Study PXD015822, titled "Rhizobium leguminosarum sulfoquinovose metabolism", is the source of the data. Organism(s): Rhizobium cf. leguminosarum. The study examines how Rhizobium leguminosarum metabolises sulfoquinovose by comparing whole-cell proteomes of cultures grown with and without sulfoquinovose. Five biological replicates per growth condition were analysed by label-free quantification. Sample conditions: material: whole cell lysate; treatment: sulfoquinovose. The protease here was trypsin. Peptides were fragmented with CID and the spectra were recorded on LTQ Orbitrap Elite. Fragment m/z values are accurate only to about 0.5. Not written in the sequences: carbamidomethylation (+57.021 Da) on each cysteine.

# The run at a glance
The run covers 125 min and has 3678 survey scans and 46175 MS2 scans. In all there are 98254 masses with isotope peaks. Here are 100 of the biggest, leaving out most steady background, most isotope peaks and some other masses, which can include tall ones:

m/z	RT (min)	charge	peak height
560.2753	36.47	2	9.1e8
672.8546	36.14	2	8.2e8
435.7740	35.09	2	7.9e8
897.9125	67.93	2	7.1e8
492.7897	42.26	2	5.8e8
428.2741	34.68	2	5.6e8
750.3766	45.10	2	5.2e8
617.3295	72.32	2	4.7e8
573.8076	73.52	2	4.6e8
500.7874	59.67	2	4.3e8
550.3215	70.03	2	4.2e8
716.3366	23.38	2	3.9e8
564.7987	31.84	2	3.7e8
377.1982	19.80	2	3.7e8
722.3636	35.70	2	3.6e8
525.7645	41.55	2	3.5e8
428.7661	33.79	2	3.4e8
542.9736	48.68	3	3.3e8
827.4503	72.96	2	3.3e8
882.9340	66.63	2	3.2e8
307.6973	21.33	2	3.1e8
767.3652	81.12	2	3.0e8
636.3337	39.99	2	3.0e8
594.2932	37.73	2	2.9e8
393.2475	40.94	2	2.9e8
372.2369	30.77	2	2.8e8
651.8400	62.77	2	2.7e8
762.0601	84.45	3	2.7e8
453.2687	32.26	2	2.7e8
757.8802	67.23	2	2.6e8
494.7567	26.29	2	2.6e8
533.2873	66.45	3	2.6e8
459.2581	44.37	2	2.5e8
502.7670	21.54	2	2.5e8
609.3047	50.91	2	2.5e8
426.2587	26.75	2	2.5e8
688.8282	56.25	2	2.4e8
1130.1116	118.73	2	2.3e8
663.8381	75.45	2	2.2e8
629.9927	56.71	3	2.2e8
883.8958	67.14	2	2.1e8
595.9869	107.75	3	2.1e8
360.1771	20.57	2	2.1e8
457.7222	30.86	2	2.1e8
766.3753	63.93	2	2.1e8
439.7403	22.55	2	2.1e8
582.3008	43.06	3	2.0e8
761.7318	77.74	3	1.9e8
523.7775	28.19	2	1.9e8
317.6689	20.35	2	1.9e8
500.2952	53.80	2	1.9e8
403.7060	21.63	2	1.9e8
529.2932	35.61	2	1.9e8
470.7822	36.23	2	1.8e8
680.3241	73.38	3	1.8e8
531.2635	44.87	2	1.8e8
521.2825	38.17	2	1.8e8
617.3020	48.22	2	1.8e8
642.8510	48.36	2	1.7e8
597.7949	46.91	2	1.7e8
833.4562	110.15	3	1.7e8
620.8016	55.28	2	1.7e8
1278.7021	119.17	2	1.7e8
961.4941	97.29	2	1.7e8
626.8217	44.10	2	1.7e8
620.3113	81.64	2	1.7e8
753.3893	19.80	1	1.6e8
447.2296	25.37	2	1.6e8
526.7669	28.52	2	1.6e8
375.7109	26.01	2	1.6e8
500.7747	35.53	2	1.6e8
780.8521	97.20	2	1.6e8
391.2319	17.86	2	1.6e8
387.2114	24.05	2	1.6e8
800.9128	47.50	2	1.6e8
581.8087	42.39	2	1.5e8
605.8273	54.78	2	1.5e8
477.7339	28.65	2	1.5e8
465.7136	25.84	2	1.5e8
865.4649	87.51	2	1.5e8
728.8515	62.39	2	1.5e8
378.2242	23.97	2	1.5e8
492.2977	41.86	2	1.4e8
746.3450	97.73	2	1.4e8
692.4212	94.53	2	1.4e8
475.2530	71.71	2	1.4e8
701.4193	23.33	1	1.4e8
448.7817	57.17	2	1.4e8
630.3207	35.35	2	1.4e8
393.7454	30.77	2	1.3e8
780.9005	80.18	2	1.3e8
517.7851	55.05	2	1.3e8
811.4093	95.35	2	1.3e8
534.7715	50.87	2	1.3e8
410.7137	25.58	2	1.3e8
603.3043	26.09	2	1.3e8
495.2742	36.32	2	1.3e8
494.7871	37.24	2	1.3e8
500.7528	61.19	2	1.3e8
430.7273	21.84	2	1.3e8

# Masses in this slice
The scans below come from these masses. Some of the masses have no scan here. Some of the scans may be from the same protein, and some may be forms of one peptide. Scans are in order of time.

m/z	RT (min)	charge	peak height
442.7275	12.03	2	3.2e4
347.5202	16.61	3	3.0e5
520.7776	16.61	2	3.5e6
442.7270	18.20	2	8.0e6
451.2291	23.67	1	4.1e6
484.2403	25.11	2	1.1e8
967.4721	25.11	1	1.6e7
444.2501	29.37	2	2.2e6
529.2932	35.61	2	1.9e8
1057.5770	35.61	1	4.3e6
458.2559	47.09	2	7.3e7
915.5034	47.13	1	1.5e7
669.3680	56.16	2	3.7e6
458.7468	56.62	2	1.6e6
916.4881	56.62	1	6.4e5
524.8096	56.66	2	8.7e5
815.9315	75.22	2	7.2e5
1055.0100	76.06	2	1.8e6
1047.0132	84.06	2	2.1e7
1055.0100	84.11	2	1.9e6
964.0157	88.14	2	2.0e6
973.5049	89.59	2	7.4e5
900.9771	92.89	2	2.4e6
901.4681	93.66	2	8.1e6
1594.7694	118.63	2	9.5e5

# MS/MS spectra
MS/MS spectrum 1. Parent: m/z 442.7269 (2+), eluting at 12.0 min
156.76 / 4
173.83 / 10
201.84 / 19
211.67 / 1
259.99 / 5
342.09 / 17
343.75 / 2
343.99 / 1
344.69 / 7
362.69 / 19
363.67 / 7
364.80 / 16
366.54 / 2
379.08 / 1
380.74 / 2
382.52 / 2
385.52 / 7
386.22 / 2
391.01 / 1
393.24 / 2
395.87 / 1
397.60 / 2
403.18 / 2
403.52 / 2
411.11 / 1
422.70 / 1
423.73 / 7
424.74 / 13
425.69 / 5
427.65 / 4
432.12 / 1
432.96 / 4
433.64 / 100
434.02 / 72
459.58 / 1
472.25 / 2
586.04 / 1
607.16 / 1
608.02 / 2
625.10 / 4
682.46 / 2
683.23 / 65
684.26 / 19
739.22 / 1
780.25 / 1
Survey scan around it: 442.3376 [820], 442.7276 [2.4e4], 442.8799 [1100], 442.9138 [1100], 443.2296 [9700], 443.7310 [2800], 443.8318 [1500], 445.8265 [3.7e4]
Candidate peptides:
1. NSPNPDIK (probable, 95%)
From: Amino acid ABC transporter substrate-binding protein (HLI17_11345, A0A7Y2R425, Rhizobium laguerreae)
Assignments:
259.99,y2 +IK
472.25,y4 +PD
683.23,y6 +PN
342.09,y6++
385.52,y7++ +S
201.84,b2 +NS
625.10,b6
173.83,a2
433.64,precursor-H2O++
684.26,y6 iso1

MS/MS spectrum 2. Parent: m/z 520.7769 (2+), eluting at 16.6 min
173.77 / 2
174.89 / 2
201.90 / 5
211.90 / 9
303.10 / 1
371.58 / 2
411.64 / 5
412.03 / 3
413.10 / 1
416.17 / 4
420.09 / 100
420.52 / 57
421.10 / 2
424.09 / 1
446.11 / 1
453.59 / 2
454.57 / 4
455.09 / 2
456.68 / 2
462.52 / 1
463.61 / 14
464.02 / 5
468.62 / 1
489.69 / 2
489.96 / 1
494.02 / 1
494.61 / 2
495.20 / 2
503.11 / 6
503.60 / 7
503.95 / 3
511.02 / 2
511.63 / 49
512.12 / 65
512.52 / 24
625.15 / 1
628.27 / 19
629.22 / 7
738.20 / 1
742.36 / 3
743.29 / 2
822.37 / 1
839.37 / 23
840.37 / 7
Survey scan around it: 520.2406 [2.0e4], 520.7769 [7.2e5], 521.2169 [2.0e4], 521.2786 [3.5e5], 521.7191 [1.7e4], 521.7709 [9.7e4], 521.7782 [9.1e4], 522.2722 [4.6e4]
Compared with scan 1, this peptide measures about 156.10 Da heavier. Shared peaks include that scan's b2 and b6. Shifted by that mass, divided by the ion's charge: that scan's y2 to 416.17 (y3 here), y4 to 628.27 (y5 here), y6 to 839.37 (y7 here), y6++ to 420.09 (y7++ here), y7++ to 463.61 (y8++ here).
Candidate peptides:
1. NSPNPDIKR (confident, 99%)
From: Amino acid ABC transporter substrate-binding protein (HLI17_11345, A0A7Y2R425, Rhizobium laguerreae)
Assignments:
174.89,y1 +R
303.10,y2 +K
416.17,y3 +I
628.27,y5 +PD
742.36,y6 +N
839.37,y7 +P
420.09,y7++
463.61,y8++ +S
201.90,b2 +NS
625.15,b6
738.20,b7 +I
511.63,precursor-H2O++
629.22,y5 iso1
743.29,y6 iso1
840.37,y7 iso1

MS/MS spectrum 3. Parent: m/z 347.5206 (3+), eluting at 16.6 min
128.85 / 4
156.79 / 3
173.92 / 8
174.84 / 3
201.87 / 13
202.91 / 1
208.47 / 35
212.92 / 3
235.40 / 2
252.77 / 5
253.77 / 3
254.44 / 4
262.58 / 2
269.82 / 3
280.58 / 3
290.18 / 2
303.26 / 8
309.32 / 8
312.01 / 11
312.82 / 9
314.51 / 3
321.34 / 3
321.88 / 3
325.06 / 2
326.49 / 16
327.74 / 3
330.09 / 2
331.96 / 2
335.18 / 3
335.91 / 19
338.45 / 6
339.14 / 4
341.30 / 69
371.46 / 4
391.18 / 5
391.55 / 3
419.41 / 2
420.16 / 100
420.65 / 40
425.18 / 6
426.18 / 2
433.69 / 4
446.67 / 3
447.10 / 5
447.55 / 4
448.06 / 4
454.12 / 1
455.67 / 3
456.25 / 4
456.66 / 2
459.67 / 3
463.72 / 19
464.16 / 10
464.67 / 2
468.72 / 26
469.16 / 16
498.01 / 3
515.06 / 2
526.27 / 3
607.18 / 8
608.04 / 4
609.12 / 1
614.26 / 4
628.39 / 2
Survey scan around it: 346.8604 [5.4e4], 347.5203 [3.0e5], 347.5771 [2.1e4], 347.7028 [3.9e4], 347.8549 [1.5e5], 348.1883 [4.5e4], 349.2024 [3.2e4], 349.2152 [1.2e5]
Same neutral mass as scan 2, at another charge and at about the same time. Shared peaks include scan 2's b2, y2, y5, y7++ and y8++.
Candidate peptides:
1. NSPNPDIKR (confident, 98%)
From: Amino acid ABC transporter substrate-binding protein (HLI17_11345, A0A7Y2R425, Rhizobium laguerreae)
Assignments:
303.26,y2 +KR
208.47,y3++ +I
628.39,y5 +PD
420.16,y7++ +PN
463.72,y8++ +S
201.87,b2 +NS
607.18,b6-H2O
608.04,b6-H2O iso1

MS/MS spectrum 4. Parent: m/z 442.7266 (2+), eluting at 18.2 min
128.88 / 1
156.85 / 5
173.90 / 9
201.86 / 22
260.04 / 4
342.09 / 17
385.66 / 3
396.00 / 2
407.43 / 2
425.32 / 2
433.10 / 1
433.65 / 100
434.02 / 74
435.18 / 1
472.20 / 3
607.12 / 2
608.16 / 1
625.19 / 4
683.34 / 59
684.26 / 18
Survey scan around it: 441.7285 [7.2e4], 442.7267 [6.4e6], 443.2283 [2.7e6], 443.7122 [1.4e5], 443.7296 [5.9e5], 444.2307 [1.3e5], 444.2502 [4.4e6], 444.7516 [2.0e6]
The same precursor as scan 1, but 6 min later. The peaks in common include scan 1's b2, b6, y2, y4, y6, y6++ and y7++.
Candidate peptides:
1. NSPNPDIK (confident, 99%)
From: Amino acid ABC transporter substrate-binding protein (HLI17_11345, A0A7Y2R425, Rhizobium laguerreae)
Assignments:
260.04,y2 +IK
472.20,y4 +PD
683.34,y6 +PN
342.09,y6++
385.66,y7++ +S
201.86,b2 +NS
625.19,b6
607.12,b6-H2O
173.90,a2
433.65,precursor-H2O++
684.26,y6 iso1

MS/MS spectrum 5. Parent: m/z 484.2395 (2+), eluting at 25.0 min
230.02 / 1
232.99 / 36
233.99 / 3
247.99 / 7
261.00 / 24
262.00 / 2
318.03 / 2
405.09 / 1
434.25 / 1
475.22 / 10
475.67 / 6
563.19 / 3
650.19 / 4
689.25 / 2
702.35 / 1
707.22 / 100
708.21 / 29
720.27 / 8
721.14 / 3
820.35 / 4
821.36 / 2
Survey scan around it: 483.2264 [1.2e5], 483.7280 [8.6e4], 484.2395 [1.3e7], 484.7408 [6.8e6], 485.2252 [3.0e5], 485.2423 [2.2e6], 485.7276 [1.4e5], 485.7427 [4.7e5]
Candidate peptides:
1. FLGSEADTK (confident, 99%)
From: Amino acid ABC transporter substrate-binding protein (HLI17_11345, A0A7Y2R425, Rhizobium laguerreae)
Assignments:
247.99,y2 +TK
563.19,y5 +EAD
650.19,y6 +S
707.22,y7 +G
820.35,y8 +L
261.00,b2 +FL
318.03,b3 +G
405.09,b4 +S
720.27,b7 +EAD
230.02,y2-H2O
689.25,y7-H2O
232.99,a2
475.22,precursor-H2O++
708.21,y7 iso1
721.14,b7 iso1

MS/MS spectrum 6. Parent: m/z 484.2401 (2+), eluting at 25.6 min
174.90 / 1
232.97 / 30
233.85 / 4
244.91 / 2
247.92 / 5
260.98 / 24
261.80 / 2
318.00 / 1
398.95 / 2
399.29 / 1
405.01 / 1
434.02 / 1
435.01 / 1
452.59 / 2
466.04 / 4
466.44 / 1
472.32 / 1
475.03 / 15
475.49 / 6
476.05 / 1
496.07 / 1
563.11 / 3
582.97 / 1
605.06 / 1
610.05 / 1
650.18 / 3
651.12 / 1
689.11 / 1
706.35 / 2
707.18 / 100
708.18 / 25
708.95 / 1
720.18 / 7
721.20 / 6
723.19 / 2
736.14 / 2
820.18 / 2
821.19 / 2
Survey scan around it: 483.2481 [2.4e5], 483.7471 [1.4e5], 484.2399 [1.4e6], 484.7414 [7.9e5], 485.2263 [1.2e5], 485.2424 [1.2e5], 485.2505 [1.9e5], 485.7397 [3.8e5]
Same precursor as scan 5. Recurring here: scan 5's b2, b7, y2, y5, y6 and y7.
Candidate peptides:
1. FLGSEADTK (confident, 99%)
From: Amino acid ABC transporter substrate-binding protein (HLI17_11345, A0A7Y2R425, Rhizobium laguerreae)
Assignments:
247.92,y2 +TK
563.11,y5 +EAD
650.18,y6 +S
707.18,y7 +G
260.98,b2 +FL
720.18,b7
821.19,b8 +T
232.97,a2
475.03,precursor-H2O++
651.12,y6 iso1
708.18,y7 iso1

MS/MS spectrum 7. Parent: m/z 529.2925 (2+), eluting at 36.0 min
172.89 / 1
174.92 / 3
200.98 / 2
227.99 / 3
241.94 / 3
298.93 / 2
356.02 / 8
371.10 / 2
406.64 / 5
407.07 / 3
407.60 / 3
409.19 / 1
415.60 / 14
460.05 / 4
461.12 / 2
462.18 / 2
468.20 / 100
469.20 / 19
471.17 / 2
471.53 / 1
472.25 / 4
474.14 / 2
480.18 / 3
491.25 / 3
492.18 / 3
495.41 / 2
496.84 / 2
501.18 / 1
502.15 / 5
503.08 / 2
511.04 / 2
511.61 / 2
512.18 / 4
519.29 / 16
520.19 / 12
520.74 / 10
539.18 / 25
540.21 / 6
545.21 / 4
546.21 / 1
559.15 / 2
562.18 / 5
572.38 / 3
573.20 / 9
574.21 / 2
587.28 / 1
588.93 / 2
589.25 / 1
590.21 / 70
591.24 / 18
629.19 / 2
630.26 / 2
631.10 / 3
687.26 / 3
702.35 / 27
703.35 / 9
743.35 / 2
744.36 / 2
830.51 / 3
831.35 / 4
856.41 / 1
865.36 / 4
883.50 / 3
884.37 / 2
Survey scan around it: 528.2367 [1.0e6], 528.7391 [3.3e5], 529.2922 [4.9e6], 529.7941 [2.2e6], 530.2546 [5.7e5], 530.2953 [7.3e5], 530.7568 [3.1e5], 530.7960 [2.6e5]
Candidate peptides:
1. GGIQYAPPVR (confident, 99%)
From: Amino acid ABC transporter substrate-binding protein (HLI17_11345, A0A7Y2R425, Rhizobium laguerreae)
Assignments:
174.92,y1 +R
371.10,y3 +PV
468.20,y4 +P
539.18,y5 +A
702.35,y6 +Y
830.51,y7 +Q
415.60,y7++
472.25,y8++ +I
227.99,b3 +GGI
356.02,b4 +Q
519.29,b5 +Y
590.21,b6 +A
687.26,b7 +P
883.50,b9 +PV
502.15,b5-NH3
573.20,b6-NH3
865.36,b9-H2O
562.18,a6
469.20,y4 iso1
503.08,b5-NH3 iso1
540.21,y5 iso1
574.21,b6-NH3 iso1
591.24,b6 iso1
703.35,y6 iso1
884.37,b9 iso1

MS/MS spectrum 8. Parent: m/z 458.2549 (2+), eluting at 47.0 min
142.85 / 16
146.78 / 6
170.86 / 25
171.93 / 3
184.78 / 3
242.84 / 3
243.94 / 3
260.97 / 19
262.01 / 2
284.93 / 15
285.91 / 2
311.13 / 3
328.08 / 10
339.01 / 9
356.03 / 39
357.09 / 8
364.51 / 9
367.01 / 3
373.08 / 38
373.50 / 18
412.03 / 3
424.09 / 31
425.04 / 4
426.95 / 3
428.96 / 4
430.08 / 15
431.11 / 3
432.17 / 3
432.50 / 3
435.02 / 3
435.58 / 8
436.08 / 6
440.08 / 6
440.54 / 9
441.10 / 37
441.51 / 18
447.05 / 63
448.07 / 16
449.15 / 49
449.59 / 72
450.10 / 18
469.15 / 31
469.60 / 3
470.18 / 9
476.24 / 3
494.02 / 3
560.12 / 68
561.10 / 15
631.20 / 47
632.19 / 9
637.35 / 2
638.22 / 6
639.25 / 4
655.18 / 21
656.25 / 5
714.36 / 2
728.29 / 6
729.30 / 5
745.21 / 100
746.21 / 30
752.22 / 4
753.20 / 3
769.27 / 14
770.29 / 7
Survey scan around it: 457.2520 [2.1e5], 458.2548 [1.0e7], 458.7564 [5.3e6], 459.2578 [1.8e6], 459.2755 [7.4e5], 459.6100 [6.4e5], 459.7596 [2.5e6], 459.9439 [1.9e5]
Candidate peptides:
1. GLNALWNK (confident, 99%)
From: Amino acid ABC transporter substrate-binding protein (HLI17_11345, A0A7Y2R425, Rhizobium laguerreae)
Assignments:
260.97,y2 +NK
447.05,y3 +W
560.12,y4 +L
631.20,y5 +A
745.21,y6 +N
373.08,y6++
170.86,b2 +GL
284.93,b3 +N
356.03,b4 +A
469.15,b5 +L
655.18,b6 +W
769.27,b7 +N
728.29,y6-NH3
339.01,b4-NH3
638.22,b6-NH3
752.22,b7-NH3
142.85,a2
430.08,y3-NH3 or y7++
449.15,precursor-H2O++
357.09,b4 iso1
448.07,y3 iso1
561.10,y4 iso1
632.19,y5 iso1
656.25,b6 iso1
746.21,y6 iso1
770.29,b7 iso1

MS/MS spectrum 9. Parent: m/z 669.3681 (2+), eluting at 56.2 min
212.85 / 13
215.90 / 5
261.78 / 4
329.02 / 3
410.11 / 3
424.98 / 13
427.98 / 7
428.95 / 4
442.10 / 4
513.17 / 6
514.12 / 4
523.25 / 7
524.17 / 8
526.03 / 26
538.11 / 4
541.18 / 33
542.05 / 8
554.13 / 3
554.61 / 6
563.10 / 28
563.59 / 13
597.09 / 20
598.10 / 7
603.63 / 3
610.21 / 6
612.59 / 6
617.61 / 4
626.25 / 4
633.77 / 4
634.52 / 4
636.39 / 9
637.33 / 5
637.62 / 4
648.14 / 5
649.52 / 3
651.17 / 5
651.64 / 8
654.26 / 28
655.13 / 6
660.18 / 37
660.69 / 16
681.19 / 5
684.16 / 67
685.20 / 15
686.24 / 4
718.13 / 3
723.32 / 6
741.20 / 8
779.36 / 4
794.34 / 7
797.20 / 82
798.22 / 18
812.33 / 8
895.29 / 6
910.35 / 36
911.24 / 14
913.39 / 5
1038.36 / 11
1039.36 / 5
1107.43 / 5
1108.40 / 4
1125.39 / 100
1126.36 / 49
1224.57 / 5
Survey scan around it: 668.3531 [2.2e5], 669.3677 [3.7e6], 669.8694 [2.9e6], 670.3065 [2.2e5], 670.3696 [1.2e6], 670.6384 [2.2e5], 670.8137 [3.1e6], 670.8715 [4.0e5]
Candidate peptides:
1. IVSQLISATYDK (confident, 99%)
From: Tim44 domain-containing protein (HLI17_05130, A0A7Y2R1Z3, Rhizobium laguerreae)
Assignments:
424.98,y3 +YDK
526.03,y4 +T
597.09,y5 +A
684.16,y6 +S
797.20,y7 +I
910.35,y8 +L
1038.36,y9 +Q
1125.39,y10 +S
563.10,y10++
1224.57,y11 +V
212.85,b2 +IV
427.98,b4 +SQ
541.18,b5 +L
654.26,b6 +I
741.20,b7 +S
812.33,b8 +A
913.39,b9 +T
1107.43,y10-H2O
410.11,b4-H2O
523.25,b5-H2O
524.17,b5-NH3
723.32,b7-H2O
794.34,b8-H2O
895.29,b9-H2O
513.17,a5
626.25,a6
660.18,precursor-H2O++
542.05,b5 iso1
598.10,y5 iso1
655.13,b6 iso1
685.20,y6 iso1
798.22,y7 iso1
911.24,y8 iso1
1039.36,y9 iso1
1126.36,y10 iso1

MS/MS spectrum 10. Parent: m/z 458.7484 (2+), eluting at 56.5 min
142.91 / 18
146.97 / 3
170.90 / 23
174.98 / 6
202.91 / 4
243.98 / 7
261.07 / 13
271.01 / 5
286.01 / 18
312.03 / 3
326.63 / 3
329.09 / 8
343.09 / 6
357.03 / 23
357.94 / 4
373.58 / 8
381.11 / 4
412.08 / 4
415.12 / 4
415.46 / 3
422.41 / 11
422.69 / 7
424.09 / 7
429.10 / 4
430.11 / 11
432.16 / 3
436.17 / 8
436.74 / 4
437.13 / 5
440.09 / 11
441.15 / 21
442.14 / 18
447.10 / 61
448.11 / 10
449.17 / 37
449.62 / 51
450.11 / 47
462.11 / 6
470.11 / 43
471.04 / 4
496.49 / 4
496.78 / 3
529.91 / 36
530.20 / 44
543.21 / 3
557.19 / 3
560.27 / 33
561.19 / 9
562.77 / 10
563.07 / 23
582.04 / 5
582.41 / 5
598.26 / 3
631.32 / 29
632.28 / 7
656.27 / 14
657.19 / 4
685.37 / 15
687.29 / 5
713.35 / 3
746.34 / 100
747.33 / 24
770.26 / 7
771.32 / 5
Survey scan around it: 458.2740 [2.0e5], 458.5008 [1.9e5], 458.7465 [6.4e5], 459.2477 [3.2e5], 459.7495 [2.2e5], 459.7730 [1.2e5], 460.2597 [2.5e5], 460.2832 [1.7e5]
Relative to scan 8, this peptide measures about 0.99 Da heavier. The peaks in common include that scan's b2, y2, y3, y4 and y5.
Candidate peptides:
1. GLN(deam)ALWNK (confident, 99%)
From: Amino acid ABC transporter substrate-binding protein (HLI17_11345, A0A7Y2R425, Rhizobium laguerreae)
Assignments:
146.97,y1 +K
261.07,y2 +N
447.10,y3 +W
560.27,y4 +L
631.32,y5 +A
746.34,y6 +N(deam)
373.58,y6++
170.90,b2 +GL
286.01,b3 +N(deam)
357.03,b4 +A
470.11,b5 +L
656.27,b6 +W
770.26,b7 +N
429.10,y3-H2O
543.21,y4-NH3
142.91,a2
329.09,a4
430.11,y3-NH3 or y7++
449.62,precursor-H2O++
357.94,b4 iso1
448.11,y3 iso1
471.04,b5 iso1
561.19,y4 iso1
632.28,y5 iso1
657.19,b6 iso1
747.33,y6 iso1

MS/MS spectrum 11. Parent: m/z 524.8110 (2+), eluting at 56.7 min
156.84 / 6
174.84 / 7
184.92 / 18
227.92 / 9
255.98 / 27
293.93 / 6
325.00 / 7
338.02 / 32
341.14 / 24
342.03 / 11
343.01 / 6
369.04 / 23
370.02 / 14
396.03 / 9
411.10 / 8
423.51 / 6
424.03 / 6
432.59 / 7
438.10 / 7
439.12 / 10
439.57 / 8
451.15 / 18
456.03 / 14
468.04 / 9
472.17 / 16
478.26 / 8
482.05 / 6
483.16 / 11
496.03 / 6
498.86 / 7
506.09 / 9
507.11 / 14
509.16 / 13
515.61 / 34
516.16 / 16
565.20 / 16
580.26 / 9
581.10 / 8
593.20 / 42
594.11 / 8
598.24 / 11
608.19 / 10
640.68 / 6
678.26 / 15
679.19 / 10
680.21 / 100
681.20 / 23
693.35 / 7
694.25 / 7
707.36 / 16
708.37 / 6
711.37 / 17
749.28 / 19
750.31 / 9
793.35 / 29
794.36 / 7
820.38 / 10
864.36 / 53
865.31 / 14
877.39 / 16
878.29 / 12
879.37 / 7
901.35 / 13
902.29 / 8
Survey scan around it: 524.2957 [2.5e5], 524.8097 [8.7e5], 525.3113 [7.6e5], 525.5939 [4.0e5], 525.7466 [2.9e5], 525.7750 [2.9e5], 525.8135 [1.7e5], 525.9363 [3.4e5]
Candidate peptides:
1. LAALSAALYR (confident, 99%)
From: ABC transporter permease (HLI17_22945, A0A7Y2R806, Rhizobium laguerreae)
Assignments:
174.84,y1 +R
338.02,y2 +Y
451.15,y3 +L
593.20,y5 +AA
680.21,y6 +S
793.35,y7 +L
864.36,y8 +A
432.59,y8++
184.92,b2 +LA
255.98,b3 +A
369.04,b4 +L
456.03,b5 +S
598.24,b7 +AA
711.37,b8 +L
438.10,b5-H2O
509.16,b6-H2O
580.26,b7-H2O
693.35,b8-H2O
694.25,b8-NH3
341.14,a4
515.61,precursor-H2O++
594.11,y5 iso1
681.20,y6 iso1
794.36,y7 iso1
865.31,y8 iso1

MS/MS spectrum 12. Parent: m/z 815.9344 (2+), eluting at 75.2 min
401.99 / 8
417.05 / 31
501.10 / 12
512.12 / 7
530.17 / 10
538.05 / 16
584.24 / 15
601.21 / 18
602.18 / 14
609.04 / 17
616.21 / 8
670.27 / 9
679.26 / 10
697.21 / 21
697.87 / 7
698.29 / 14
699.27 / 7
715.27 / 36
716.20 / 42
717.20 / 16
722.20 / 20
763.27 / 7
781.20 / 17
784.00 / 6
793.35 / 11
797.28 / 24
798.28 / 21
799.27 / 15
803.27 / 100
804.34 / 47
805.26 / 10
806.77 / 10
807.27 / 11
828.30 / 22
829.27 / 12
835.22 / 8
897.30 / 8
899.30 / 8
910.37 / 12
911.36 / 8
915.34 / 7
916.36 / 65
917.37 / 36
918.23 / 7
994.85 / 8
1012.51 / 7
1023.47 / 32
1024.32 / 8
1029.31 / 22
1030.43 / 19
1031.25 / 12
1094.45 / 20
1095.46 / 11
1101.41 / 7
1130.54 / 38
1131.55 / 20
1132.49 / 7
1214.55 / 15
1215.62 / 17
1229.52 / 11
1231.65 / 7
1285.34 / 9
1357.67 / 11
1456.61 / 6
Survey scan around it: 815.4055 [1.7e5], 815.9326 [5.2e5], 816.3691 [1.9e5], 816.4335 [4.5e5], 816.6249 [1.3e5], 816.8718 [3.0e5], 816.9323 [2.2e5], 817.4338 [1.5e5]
Candidate peptides:
1. ANISSGAVQASRSVAGR (possible, 40%)
From: AI-2E family transporter (A4U53_36585, A0A179C1R5, Rhizobium leguminosarum), if the peptide is right
Assignments:
401.99,y4
803.27,y8
1101.41,y11 +AVQ
530.17,b6
601.21,b7 +A
828.30,b9 +VQ
899.30,b10 +A
1229.52,b13 +SRS
1456.61,b16 +VAG
715.27,y7-NH3
1012.51,y10-H2O
512.12,b6-H2O
584.24,b7-NH3
806.77,precursor-H2O++
804.34,y8 iso1
829.27,b9 iso1

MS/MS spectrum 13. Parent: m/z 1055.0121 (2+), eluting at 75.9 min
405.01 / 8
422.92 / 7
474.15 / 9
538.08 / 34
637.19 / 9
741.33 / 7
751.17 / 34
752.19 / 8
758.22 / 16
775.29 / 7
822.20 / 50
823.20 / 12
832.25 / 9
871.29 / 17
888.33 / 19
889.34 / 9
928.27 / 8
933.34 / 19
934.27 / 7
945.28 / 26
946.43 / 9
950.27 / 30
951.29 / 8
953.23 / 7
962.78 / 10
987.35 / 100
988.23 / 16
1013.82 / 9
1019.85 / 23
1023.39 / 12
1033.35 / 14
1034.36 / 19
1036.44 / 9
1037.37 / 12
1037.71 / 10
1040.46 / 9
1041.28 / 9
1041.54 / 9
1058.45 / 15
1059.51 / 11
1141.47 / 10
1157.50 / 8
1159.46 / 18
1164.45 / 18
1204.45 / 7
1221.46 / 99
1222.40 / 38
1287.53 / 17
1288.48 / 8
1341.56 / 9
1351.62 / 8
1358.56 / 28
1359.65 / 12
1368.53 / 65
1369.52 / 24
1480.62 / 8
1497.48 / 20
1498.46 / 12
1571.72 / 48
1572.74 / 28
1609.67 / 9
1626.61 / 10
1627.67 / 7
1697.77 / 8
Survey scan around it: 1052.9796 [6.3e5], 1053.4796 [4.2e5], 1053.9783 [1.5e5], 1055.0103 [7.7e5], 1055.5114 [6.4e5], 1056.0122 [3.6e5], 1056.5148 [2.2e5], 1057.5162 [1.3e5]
Candidate peptides:
1. ALINAEEFGITQANVDEM(ox)K (confident, 99%)
From: Amino acid ABC transporter substrate-binding protein (HLI17_11345, A0A7Y2R425, Rhizobium laguerreae)
Assignments:
422.92,y3 +EM(ox)K
538.08,y4 +D
637.19,y5 +V
751.17,y6 +N
822.20,y7 +A
950.27,y8 +Q
1164.45,y10 +IT
1221.46,y11 +G
1368.53,y12 +F
1497.48,y13 +E
1626.61,y14 +E
1697.77,y15 +A
962.78,y17++ +IN
1019.85,y18++ +L
741.33,b7
888.33,b8 +F
945.28,b9 +G
1058.45,b10 +I
1159.46,b11 +T
1287.53,b12 +Q
1358.56,b13 +A
1571.72,b15 +NV
405.01,y3-H2O
933.34,y8-NH3
1033.35,y9-H2O
1034.36,y9-NH3
1204.45,y11-NH3
1351.62,y12-NH3
1480.62,y13-NH3
1609.67,y14-NH3
871.29,b8-NH3
928.27,b9-NH3
1040.46,b10-H2O
1141.47,b11-H2O
1341.56,b13-NH3
752.19,y6 iso1
823.20,y7 iso1
889.34,b8 iso1
934.27,y8-NH3 iso1
946.43,b9 iso1
951.29,y8 iso1
1059.51,b10 iso1
1222.40,y11 iso1
1288.48,b12 iso1
1359.65,b13 iso1
1369.52,y12 iso1
1498.46,y13 iso1
1572.74,b15 iso1
1627.67,y14 iso1

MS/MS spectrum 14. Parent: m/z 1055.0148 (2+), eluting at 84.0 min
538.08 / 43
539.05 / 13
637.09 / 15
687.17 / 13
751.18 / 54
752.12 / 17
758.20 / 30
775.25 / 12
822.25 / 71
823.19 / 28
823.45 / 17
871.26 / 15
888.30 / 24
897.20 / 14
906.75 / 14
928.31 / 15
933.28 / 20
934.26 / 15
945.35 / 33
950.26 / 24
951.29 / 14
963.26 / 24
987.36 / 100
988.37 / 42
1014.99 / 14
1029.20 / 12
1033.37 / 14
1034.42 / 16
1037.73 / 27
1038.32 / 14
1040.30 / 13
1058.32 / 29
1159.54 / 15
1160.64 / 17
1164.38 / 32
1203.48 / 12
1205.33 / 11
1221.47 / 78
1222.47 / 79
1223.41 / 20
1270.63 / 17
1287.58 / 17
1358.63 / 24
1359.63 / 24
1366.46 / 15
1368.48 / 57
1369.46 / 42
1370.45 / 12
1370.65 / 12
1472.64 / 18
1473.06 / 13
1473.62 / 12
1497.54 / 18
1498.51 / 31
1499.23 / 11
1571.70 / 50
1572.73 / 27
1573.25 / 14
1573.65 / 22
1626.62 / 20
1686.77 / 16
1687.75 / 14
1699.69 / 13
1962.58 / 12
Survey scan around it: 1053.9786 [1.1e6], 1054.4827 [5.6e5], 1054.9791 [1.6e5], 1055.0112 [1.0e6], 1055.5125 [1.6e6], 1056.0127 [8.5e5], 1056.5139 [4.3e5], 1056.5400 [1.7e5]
The same precursor as scan 13, but 8 min later. The peaks in common include scan 13's y6, y7, y8, y10, y11, y12, y13 and y14.
Candidate peptides:
1. ALINAEEFGITQANVDEM(ox)K (confident, 99%)
From: Amino acid ABC transporter substrate-binding protein (HLI17_11345, A0A7Y2R425, Rhizobium laguerreae)
Assignments:
538.08,y4
637.09,y5 +V
751.18,y6 +N
822.25,y7 +A
950.26,y8 +Q
1164.38,y10 +IT
1221.47,y11 +G
1368.48,y12 +F
1497.54,y13 +E
1626.62,y14 +E
906.75,y16++ +NA
888.30,b8
945.35,b9 +G
1058.32,b10 +I
1159.54,b11 +T
1287.58,b12 +Q
1358.63,b13 +A
1472.64,b14 +N
1571.70,b15 +V
1686.77,b16 +D
933.28,y8-NH3
1033.37,y9-H2O
1203.48,y11-H2O
871.26,b8-NH3
928.31,b9-NH3
539.05,y4 iso1
752.12,y6 iso1
823.19,y7 iso1
934.26,y8-NH3 iso1
951.29,y8 iso1
1359.63,b13 iso1
1369.46,y12 iso1
1572.73,b15 iso1
1687.75,b16 iso1

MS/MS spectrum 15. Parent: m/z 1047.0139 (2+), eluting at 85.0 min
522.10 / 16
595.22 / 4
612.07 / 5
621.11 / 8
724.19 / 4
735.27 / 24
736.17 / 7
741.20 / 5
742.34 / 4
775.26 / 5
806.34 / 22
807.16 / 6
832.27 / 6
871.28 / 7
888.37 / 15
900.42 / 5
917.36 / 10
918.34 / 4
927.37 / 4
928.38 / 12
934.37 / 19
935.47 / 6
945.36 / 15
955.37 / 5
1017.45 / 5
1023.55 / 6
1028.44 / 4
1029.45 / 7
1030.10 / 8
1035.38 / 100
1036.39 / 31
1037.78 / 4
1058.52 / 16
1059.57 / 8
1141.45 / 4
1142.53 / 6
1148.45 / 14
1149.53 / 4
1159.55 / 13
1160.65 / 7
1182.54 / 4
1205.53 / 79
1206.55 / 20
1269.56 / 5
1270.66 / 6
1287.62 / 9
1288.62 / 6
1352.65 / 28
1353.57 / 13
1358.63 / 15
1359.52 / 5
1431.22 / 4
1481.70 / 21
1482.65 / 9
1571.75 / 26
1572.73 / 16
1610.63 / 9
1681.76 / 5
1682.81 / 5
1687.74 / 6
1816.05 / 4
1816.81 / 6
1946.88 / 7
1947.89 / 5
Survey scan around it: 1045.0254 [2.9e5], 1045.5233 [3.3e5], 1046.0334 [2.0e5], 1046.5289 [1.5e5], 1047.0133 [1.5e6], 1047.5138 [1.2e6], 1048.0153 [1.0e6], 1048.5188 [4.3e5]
Compared with scan 13, the neutral mass is about 16.00 Da lighter. Shared peaks include that scan's b8, b9, b10, b11, b12, b13 and b15. Shifted by that mass: that scan's y4 to 522.10, y5 to 621.11, y6 to 735.27, y7 to 806.34, y8 to 934.37.
Candidate peptides:
1. ALINAEEFGITQANVDEMK (confident, 99%)
From: Amino acid ABC transporter substrate-binding protein (HLI17_11345, A0A7Y2R425, Rhizobium laguerreae)
Assignments:
522.10,y4
621.11,y5 +V
735.27,y6 +N
806.34,y7 +A
934.37,y8 +Q
1035.38,y9 +T
1148.45,y10 +I
1205.53,y11 +G
1352.65,y12 +F
1481.70,y13 +E
1610.63,y14 +E
1681.76,y15 +A
888.37,b8
945.36,b9 +G
1058.52,b10 +I
1159.55,b11 +T
1287.62,b12 +Q
1358.63,b13 +A
1571.75,b15 +NV
1946.88,b18 +DEM
917.36,y8-NH3
1017.45,y9-H2O
595.22,b6-NH3
724.19,b7-NH3
871.28,b8-NH3
927.37,b9-H2O
928.38,b9-NH3
1141.45,b11-H2O
1142.53,b11-NH3
1269.56,b12-H2O
1270.66,b12-NH3
736.17,y6 iso1
807.16,y7 iso1
918.34,y8-NH3 iso1
935.47,y8 iso1
1036.39,y9 iso1
1059.57,b10 iso1
1149.53,y10 iso1
1160.65,b11 iso1
1206.55,y11 iso1
1288.62,b12 iso1
1353.57,y12 iso1
1359.52,b13 iso1
1482.65,y13 iso1
1572.73,b15 iso1
1682.81,y15 iso1
1947.89,b18 iso1

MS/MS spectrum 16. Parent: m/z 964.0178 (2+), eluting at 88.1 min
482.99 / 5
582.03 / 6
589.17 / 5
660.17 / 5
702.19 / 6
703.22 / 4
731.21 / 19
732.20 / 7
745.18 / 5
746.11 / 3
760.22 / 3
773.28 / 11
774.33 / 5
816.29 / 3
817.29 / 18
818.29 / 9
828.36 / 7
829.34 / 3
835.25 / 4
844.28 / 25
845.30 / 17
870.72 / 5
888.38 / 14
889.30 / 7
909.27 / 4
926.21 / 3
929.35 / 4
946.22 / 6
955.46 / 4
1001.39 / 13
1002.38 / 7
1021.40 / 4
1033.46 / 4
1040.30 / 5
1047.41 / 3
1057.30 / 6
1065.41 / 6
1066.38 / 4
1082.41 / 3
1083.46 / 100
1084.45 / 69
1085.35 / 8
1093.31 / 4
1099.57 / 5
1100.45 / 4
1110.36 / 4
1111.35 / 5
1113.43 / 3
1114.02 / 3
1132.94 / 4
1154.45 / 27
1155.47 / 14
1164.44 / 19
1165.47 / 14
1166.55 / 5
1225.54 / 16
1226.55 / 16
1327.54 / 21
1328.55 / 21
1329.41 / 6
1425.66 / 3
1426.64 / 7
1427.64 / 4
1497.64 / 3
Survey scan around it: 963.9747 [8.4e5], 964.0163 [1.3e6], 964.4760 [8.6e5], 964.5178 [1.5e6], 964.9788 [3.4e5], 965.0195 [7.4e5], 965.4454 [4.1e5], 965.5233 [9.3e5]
Candidate peptides:
1. FAAIDAIAAPGTPLNESLR (probable, 90%)
From: Tim44 domain-containing protein (HLI17_05130, A0A7Y2R1Z3, Rhizobium laguerreae)
Assignments:
731.21,y6
828.36,y7 +P
929.35,y8 +T
1083.46,y10 +PG
1154.45,y11 +A
1225.54,y12 +A
589.17,b6
702.19,b7 +I
773.28,b8 +A
844.28,b9 +A
1099.57,b12 +PGT
1065.41,y10-H2O
732.20,y6 iso1
774.33,b8 iso1
829.34,y7 iso1
845.30,b9 iso1
1084.45,y10 iso1
1100.45,b12 iso1
1155.47,y11 iso1

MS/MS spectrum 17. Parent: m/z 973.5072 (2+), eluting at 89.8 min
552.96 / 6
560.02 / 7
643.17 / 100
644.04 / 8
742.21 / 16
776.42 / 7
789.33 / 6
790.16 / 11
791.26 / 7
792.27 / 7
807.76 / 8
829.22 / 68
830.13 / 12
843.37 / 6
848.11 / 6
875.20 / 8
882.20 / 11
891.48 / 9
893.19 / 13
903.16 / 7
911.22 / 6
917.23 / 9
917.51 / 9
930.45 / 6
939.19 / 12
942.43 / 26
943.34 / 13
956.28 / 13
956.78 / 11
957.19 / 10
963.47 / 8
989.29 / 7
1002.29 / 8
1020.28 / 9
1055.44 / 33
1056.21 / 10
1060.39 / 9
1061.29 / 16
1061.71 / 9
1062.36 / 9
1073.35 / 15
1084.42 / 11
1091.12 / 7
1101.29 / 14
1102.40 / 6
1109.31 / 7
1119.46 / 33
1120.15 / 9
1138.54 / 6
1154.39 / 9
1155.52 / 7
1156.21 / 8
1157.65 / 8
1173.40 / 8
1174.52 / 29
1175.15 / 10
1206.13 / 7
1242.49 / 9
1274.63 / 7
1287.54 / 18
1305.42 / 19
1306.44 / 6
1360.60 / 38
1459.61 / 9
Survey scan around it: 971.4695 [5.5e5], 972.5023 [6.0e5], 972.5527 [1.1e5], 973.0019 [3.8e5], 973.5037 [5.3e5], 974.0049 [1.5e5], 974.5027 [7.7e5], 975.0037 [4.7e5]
Candidate peptides: unassigned

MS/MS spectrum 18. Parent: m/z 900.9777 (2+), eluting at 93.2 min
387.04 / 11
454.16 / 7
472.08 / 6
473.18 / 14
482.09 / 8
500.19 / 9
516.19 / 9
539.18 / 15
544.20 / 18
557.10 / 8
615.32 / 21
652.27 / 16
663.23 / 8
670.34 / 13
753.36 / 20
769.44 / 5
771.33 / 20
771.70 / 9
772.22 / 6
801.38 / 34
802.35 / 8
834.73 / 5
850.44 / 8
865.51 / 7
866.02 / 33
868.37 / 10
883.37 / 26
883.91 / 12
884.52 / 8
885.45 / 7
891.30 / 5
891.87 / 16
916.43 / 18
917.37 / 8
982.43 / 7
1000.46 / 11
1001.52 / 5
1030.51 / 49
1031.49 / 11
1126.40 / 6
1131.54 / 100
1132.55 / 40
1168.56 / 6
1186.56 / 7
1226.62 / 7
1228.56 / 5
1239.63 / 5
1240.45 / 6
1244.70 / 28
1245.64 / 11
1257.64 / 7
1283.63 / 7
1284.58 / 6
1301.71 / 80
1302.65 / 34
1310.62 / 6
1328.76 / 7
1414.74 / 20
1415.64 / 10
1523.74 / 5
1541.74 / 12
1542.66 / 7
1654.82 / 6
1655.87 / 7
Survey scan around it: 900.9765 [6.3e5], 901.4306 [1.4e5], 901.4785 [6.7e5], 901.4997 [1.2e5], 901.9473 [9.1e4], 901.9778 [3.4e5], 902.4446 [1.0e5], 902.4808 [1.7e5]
Candidate peptides:
1. IGTDLGLTNDWAANVIK (confident, 99%)
From: Amino acid ABC transporter substrate-binding protein (HLI17_11345, A0A7Y2R425, Rhizobium laguerreae)
Assignments:
473.18,y4
544.20,y5 +A
615.32,y6 +A
801.38,y7 +W
916.43,y8 +D
1030.51,y9 +N
516.19,y9++
1131.54,y10 +T
1244.70,y11 +L
1301.71,y12 +G
1414.74,y13 +L
387.04,b4
500.19,b5 +L
670.34,b7 +GL
771.33,b8 +T
885.45,b9 +N
1000.46,b10 +D
1186.56,b11 +W
1257.64,b12 +A
1328.76,b13 +A
1541.74,b15 +NV
1654.82,b16 +I
1226.62,y11-H2O
1283.63,y12-H2O
482.09,b5-H2O
539.18,b6-H2O
652.27,b7-H2O
753.36,b8-H2O
868.37,b9-NH3
982.43,b10-H2O
1168.56,b11-H2O
1239.63,b12-H2O
1240.45,b12-NH3
1310.62,b13-H2O
1523.74,b15-H2O
891.87,precursor-H2O++
802.35,y7 iso1
917.37,y8 iso1
1001.52,b10 iso1
1031.49,y9 iso1
1132.55,y10 iso1
1245.64,y11 iso1
1302.65,y12 iso1
1415.64,y13 iso1
1542.66,b15 iso1
1655.87,b16 iso1

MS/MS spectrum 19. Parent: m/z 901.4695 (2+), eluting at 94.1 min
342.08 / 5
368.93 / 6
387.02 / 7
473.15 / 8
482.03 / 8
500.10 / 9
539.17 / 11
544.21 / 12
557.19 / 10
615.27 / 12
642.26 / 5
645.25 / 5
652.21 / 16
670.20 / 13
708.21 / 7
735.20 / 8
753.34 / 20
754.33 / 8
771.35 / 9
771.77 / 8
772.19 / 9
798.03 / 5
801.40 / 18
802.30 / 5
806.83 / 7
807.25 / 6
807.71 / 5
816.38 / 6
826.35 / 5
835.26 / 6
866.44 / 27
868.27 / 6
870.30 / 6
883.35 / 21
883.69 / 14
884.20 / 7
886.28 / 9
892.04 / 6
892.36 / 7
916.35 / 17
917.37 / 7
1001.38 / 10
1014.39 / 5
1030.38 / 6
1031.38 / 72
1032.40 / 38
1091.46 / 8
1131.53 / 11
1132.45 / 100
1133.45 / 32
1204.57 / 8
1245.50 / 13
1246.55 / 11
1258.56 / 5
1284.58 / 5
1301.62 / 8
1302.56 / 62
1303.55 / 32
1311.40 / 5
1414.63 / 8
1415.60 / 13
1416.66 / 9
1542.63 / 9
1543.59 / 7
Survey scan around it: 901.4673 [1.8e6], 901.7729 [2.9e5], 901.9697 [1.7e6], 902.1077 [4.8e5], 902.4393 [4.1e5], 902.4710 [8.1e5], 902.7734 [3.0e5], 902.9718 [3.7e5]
Against scan 18, this peptide measures about 0.98 Da heavier. Recurring here: that scan's b5, b7, b8, y4, y5, y6, y7 and y8.
Candidate peptides:
1. IGTDLGLTN(deam)DWAANVIK (confident, 99%)
From: Amino acid ABC transporter substrate-binding protein (HLI17_11345, A0A7Y2R425, Rhizobium laguerreae)
Assignments:
473.15,y4
544.21,y5 +A
615.27,y6 +A
801.40,y7 +W
916.35,y8 +D
1031.38,y9 +N(deam)
1132.45,y10 +T
1245.50,y11 +L
1302.56,y12 +G
1415.60,y13 +L
708.21,y13++
816.38,y15++ +TD
387.02,b4
500.10,b5 +L
557.19,b6 +G
670.20,b7 +L
771.35,b8 +T
886.28,b9 +N(deam)
1001.38,b10 +D
1258.56,b12 +WA
1542.63,b15 +ANV
342.08,y3-NH3
1014.39,y9-NH3
1284.58,y12-H2O
807.25,y15-H2O++
368.93,b4-H2O
482.03,b5-H2O
539.17,b6-H2O
652.21,b7-H2O
753.34,b8-H2O
868.27,b9-H2O
1311.40,b13-H2O
642.26,a7
1301.62,a13
892.36,precursor-H2O++
754.33,b8-H2O iso1
802.30,y7 iso1
917.37,y8 iso1
1032.40,y9 iso1
1133.45,y10 iso1
1246.55,y11 iso1
1303.55,y12 iso1
1416.66,y13 iso1
1543.59,b15 iso1

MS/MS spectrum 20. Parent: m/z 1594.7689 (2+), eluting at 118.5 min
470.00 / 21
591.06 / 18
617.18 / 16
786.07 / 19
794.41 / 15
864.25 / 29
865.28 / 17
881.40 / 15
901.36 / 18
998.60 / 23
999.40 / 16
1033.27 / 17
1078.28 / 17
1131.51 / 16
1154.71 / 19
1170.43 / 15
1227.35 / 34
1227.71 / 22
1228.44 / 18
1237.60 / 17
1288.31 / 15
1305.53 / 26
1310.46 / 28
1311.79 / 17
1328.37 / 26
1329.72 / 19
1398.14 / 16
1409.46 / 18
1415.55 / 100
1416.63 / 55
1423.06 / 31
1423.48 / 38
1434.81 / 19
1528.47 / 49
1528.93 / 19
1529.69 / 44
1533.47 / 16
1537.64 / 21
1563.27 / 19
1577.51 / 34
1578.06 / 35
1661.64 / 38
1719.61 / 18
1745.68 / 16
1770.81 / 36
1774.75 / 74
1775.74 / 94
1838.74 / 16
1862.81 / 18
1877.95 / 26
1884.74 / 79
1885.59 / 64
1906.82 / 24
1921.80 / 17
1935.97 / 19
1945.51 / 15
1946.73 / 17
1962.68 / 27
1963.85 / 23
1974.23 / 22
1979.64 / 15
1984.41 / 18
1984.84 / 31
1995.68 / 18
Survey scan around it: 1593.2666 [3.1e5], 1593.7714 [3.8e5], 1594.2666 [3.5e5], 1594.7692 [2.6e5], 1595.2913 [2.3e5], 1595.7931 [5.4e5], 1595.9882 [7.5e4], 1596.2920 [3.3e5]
Candidate peptides: unidentified

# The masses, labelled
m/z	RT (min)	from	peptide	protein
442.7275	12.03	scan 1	NSPNPDIK	Amino acid ABC transporter substrate-binding protein (A0A7Y2R425)
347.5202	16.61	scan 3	NSPNPDIKR	Amino acid ABC transporter substrate-binding protein (A0A7Y2R425)
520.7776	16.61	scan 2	NSPNPDIKR	Amino acid ABC transporter substrate-binding protein (A0A7Y2R425)
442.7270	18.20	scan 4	NSPNPDIK	Amino acid ABC transporter substrate-binding protein (A0A7Y2R425)
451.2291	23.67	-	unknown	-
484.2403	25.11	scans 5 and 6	FLGSEADTK	Amino acid ABC transporter substrate-binding protein (A0A7Y2R425)
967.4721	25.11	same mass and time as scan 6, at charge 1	FLGSEADTK	Amino acid ABC transporter substrate-binding protein (A0A7Y2R425)
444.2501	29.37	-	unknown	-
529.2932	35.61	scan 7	GGIQYAPPVR	Amino acid ABC transporter substrate-binding protein (A0A7Y2R425)
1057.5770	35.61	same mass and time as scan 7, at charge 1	GGIQYAPPVR	Amino acid ABC transporter substrate-binding protein (A0A7Y2R425)
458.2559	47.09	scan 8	GLNALWNK	Amino acid ABC transporter substrate-binding protein (A0A7Y2R425)
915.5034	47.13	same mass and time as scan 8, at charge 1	GLNALWNK	Amino acid ABC transporter substrate-binding protein (A0A7Y2R425)
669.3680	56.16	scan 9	IVSQLISATYDK	Tim44 domain-containing protein (A0A7Y2R1Z3)
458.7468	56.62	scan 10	GLN(deam)ALWNK	Amino acid ABC transporter substrate-binding protein (A0A7Y2R425)
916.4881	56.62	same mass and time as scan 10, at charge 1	GLN(deam)ALWNK	Amino acid ABC transporter substrate-binding protein (A0A7Y2R425)
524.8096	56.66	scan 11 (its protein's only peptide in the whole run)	LAALSAALYR	ABC transporter permease (A0A7Y2R806) (rests on one peptide)
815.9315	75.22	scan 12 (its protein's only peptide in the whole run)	ANISSGAVQASRSVAGR (only a guess)	AI-2E family transporter (A0A179C1R5), if the peptide is right (rests on one peptide)
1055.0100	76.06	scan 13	ALINAEEFGITQANVDEM(ox)K	Amino acid ABC transporter substrate-binding protein (A0A7Y2R425)
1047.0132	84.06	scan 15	ALINAEEFGITQANVDEMK	Amino acid ABC transporter substrate-binding protein (A0A7Y2R425)
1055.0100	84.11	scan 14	ALINAEEFGITQANVDEM(ox)K	Amino acid ABC transporter substrate-binding protein (A0A7Y2R425)
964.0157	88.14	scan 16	FAAIDAIAAPGTPLNESLR	Tim44 domain-containing protein (A0A7Y2R1Z3)
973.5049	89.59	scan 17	unknown	-
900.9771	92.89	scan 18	IGTDLGLTNDWAANVIK	Amino acid ABC transporter substrate-binding protein (A0A7Y2R425)
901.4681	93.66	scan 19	IGTDLGLTN(deam)DWAANVIK	Amino acid ABC transporter substrate-binding protein (A0A7Y2R425)
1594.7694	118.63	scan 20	unknown	-

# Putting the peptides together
- Scans 1, 2, 3, 4, 5, 6, 7, 8, 10, 13, 14, 15, 18 and 19: 7 peptides of Amino acid ABC transporter substrate-binding protein (HLI17_11345, A0A7Y2R425, Rhizobium laguerreae). These scans cover residues 247-300 and 324-341 of its 341 residues.
- Scans 9 and 16: 2 peptides of Tim44 domain-containing protein (HLI17_05130, A0A7Y2R1Z3, Rhizobium laguerreae). These scans cover residues 72-90 and 181-192 of its 234 residues.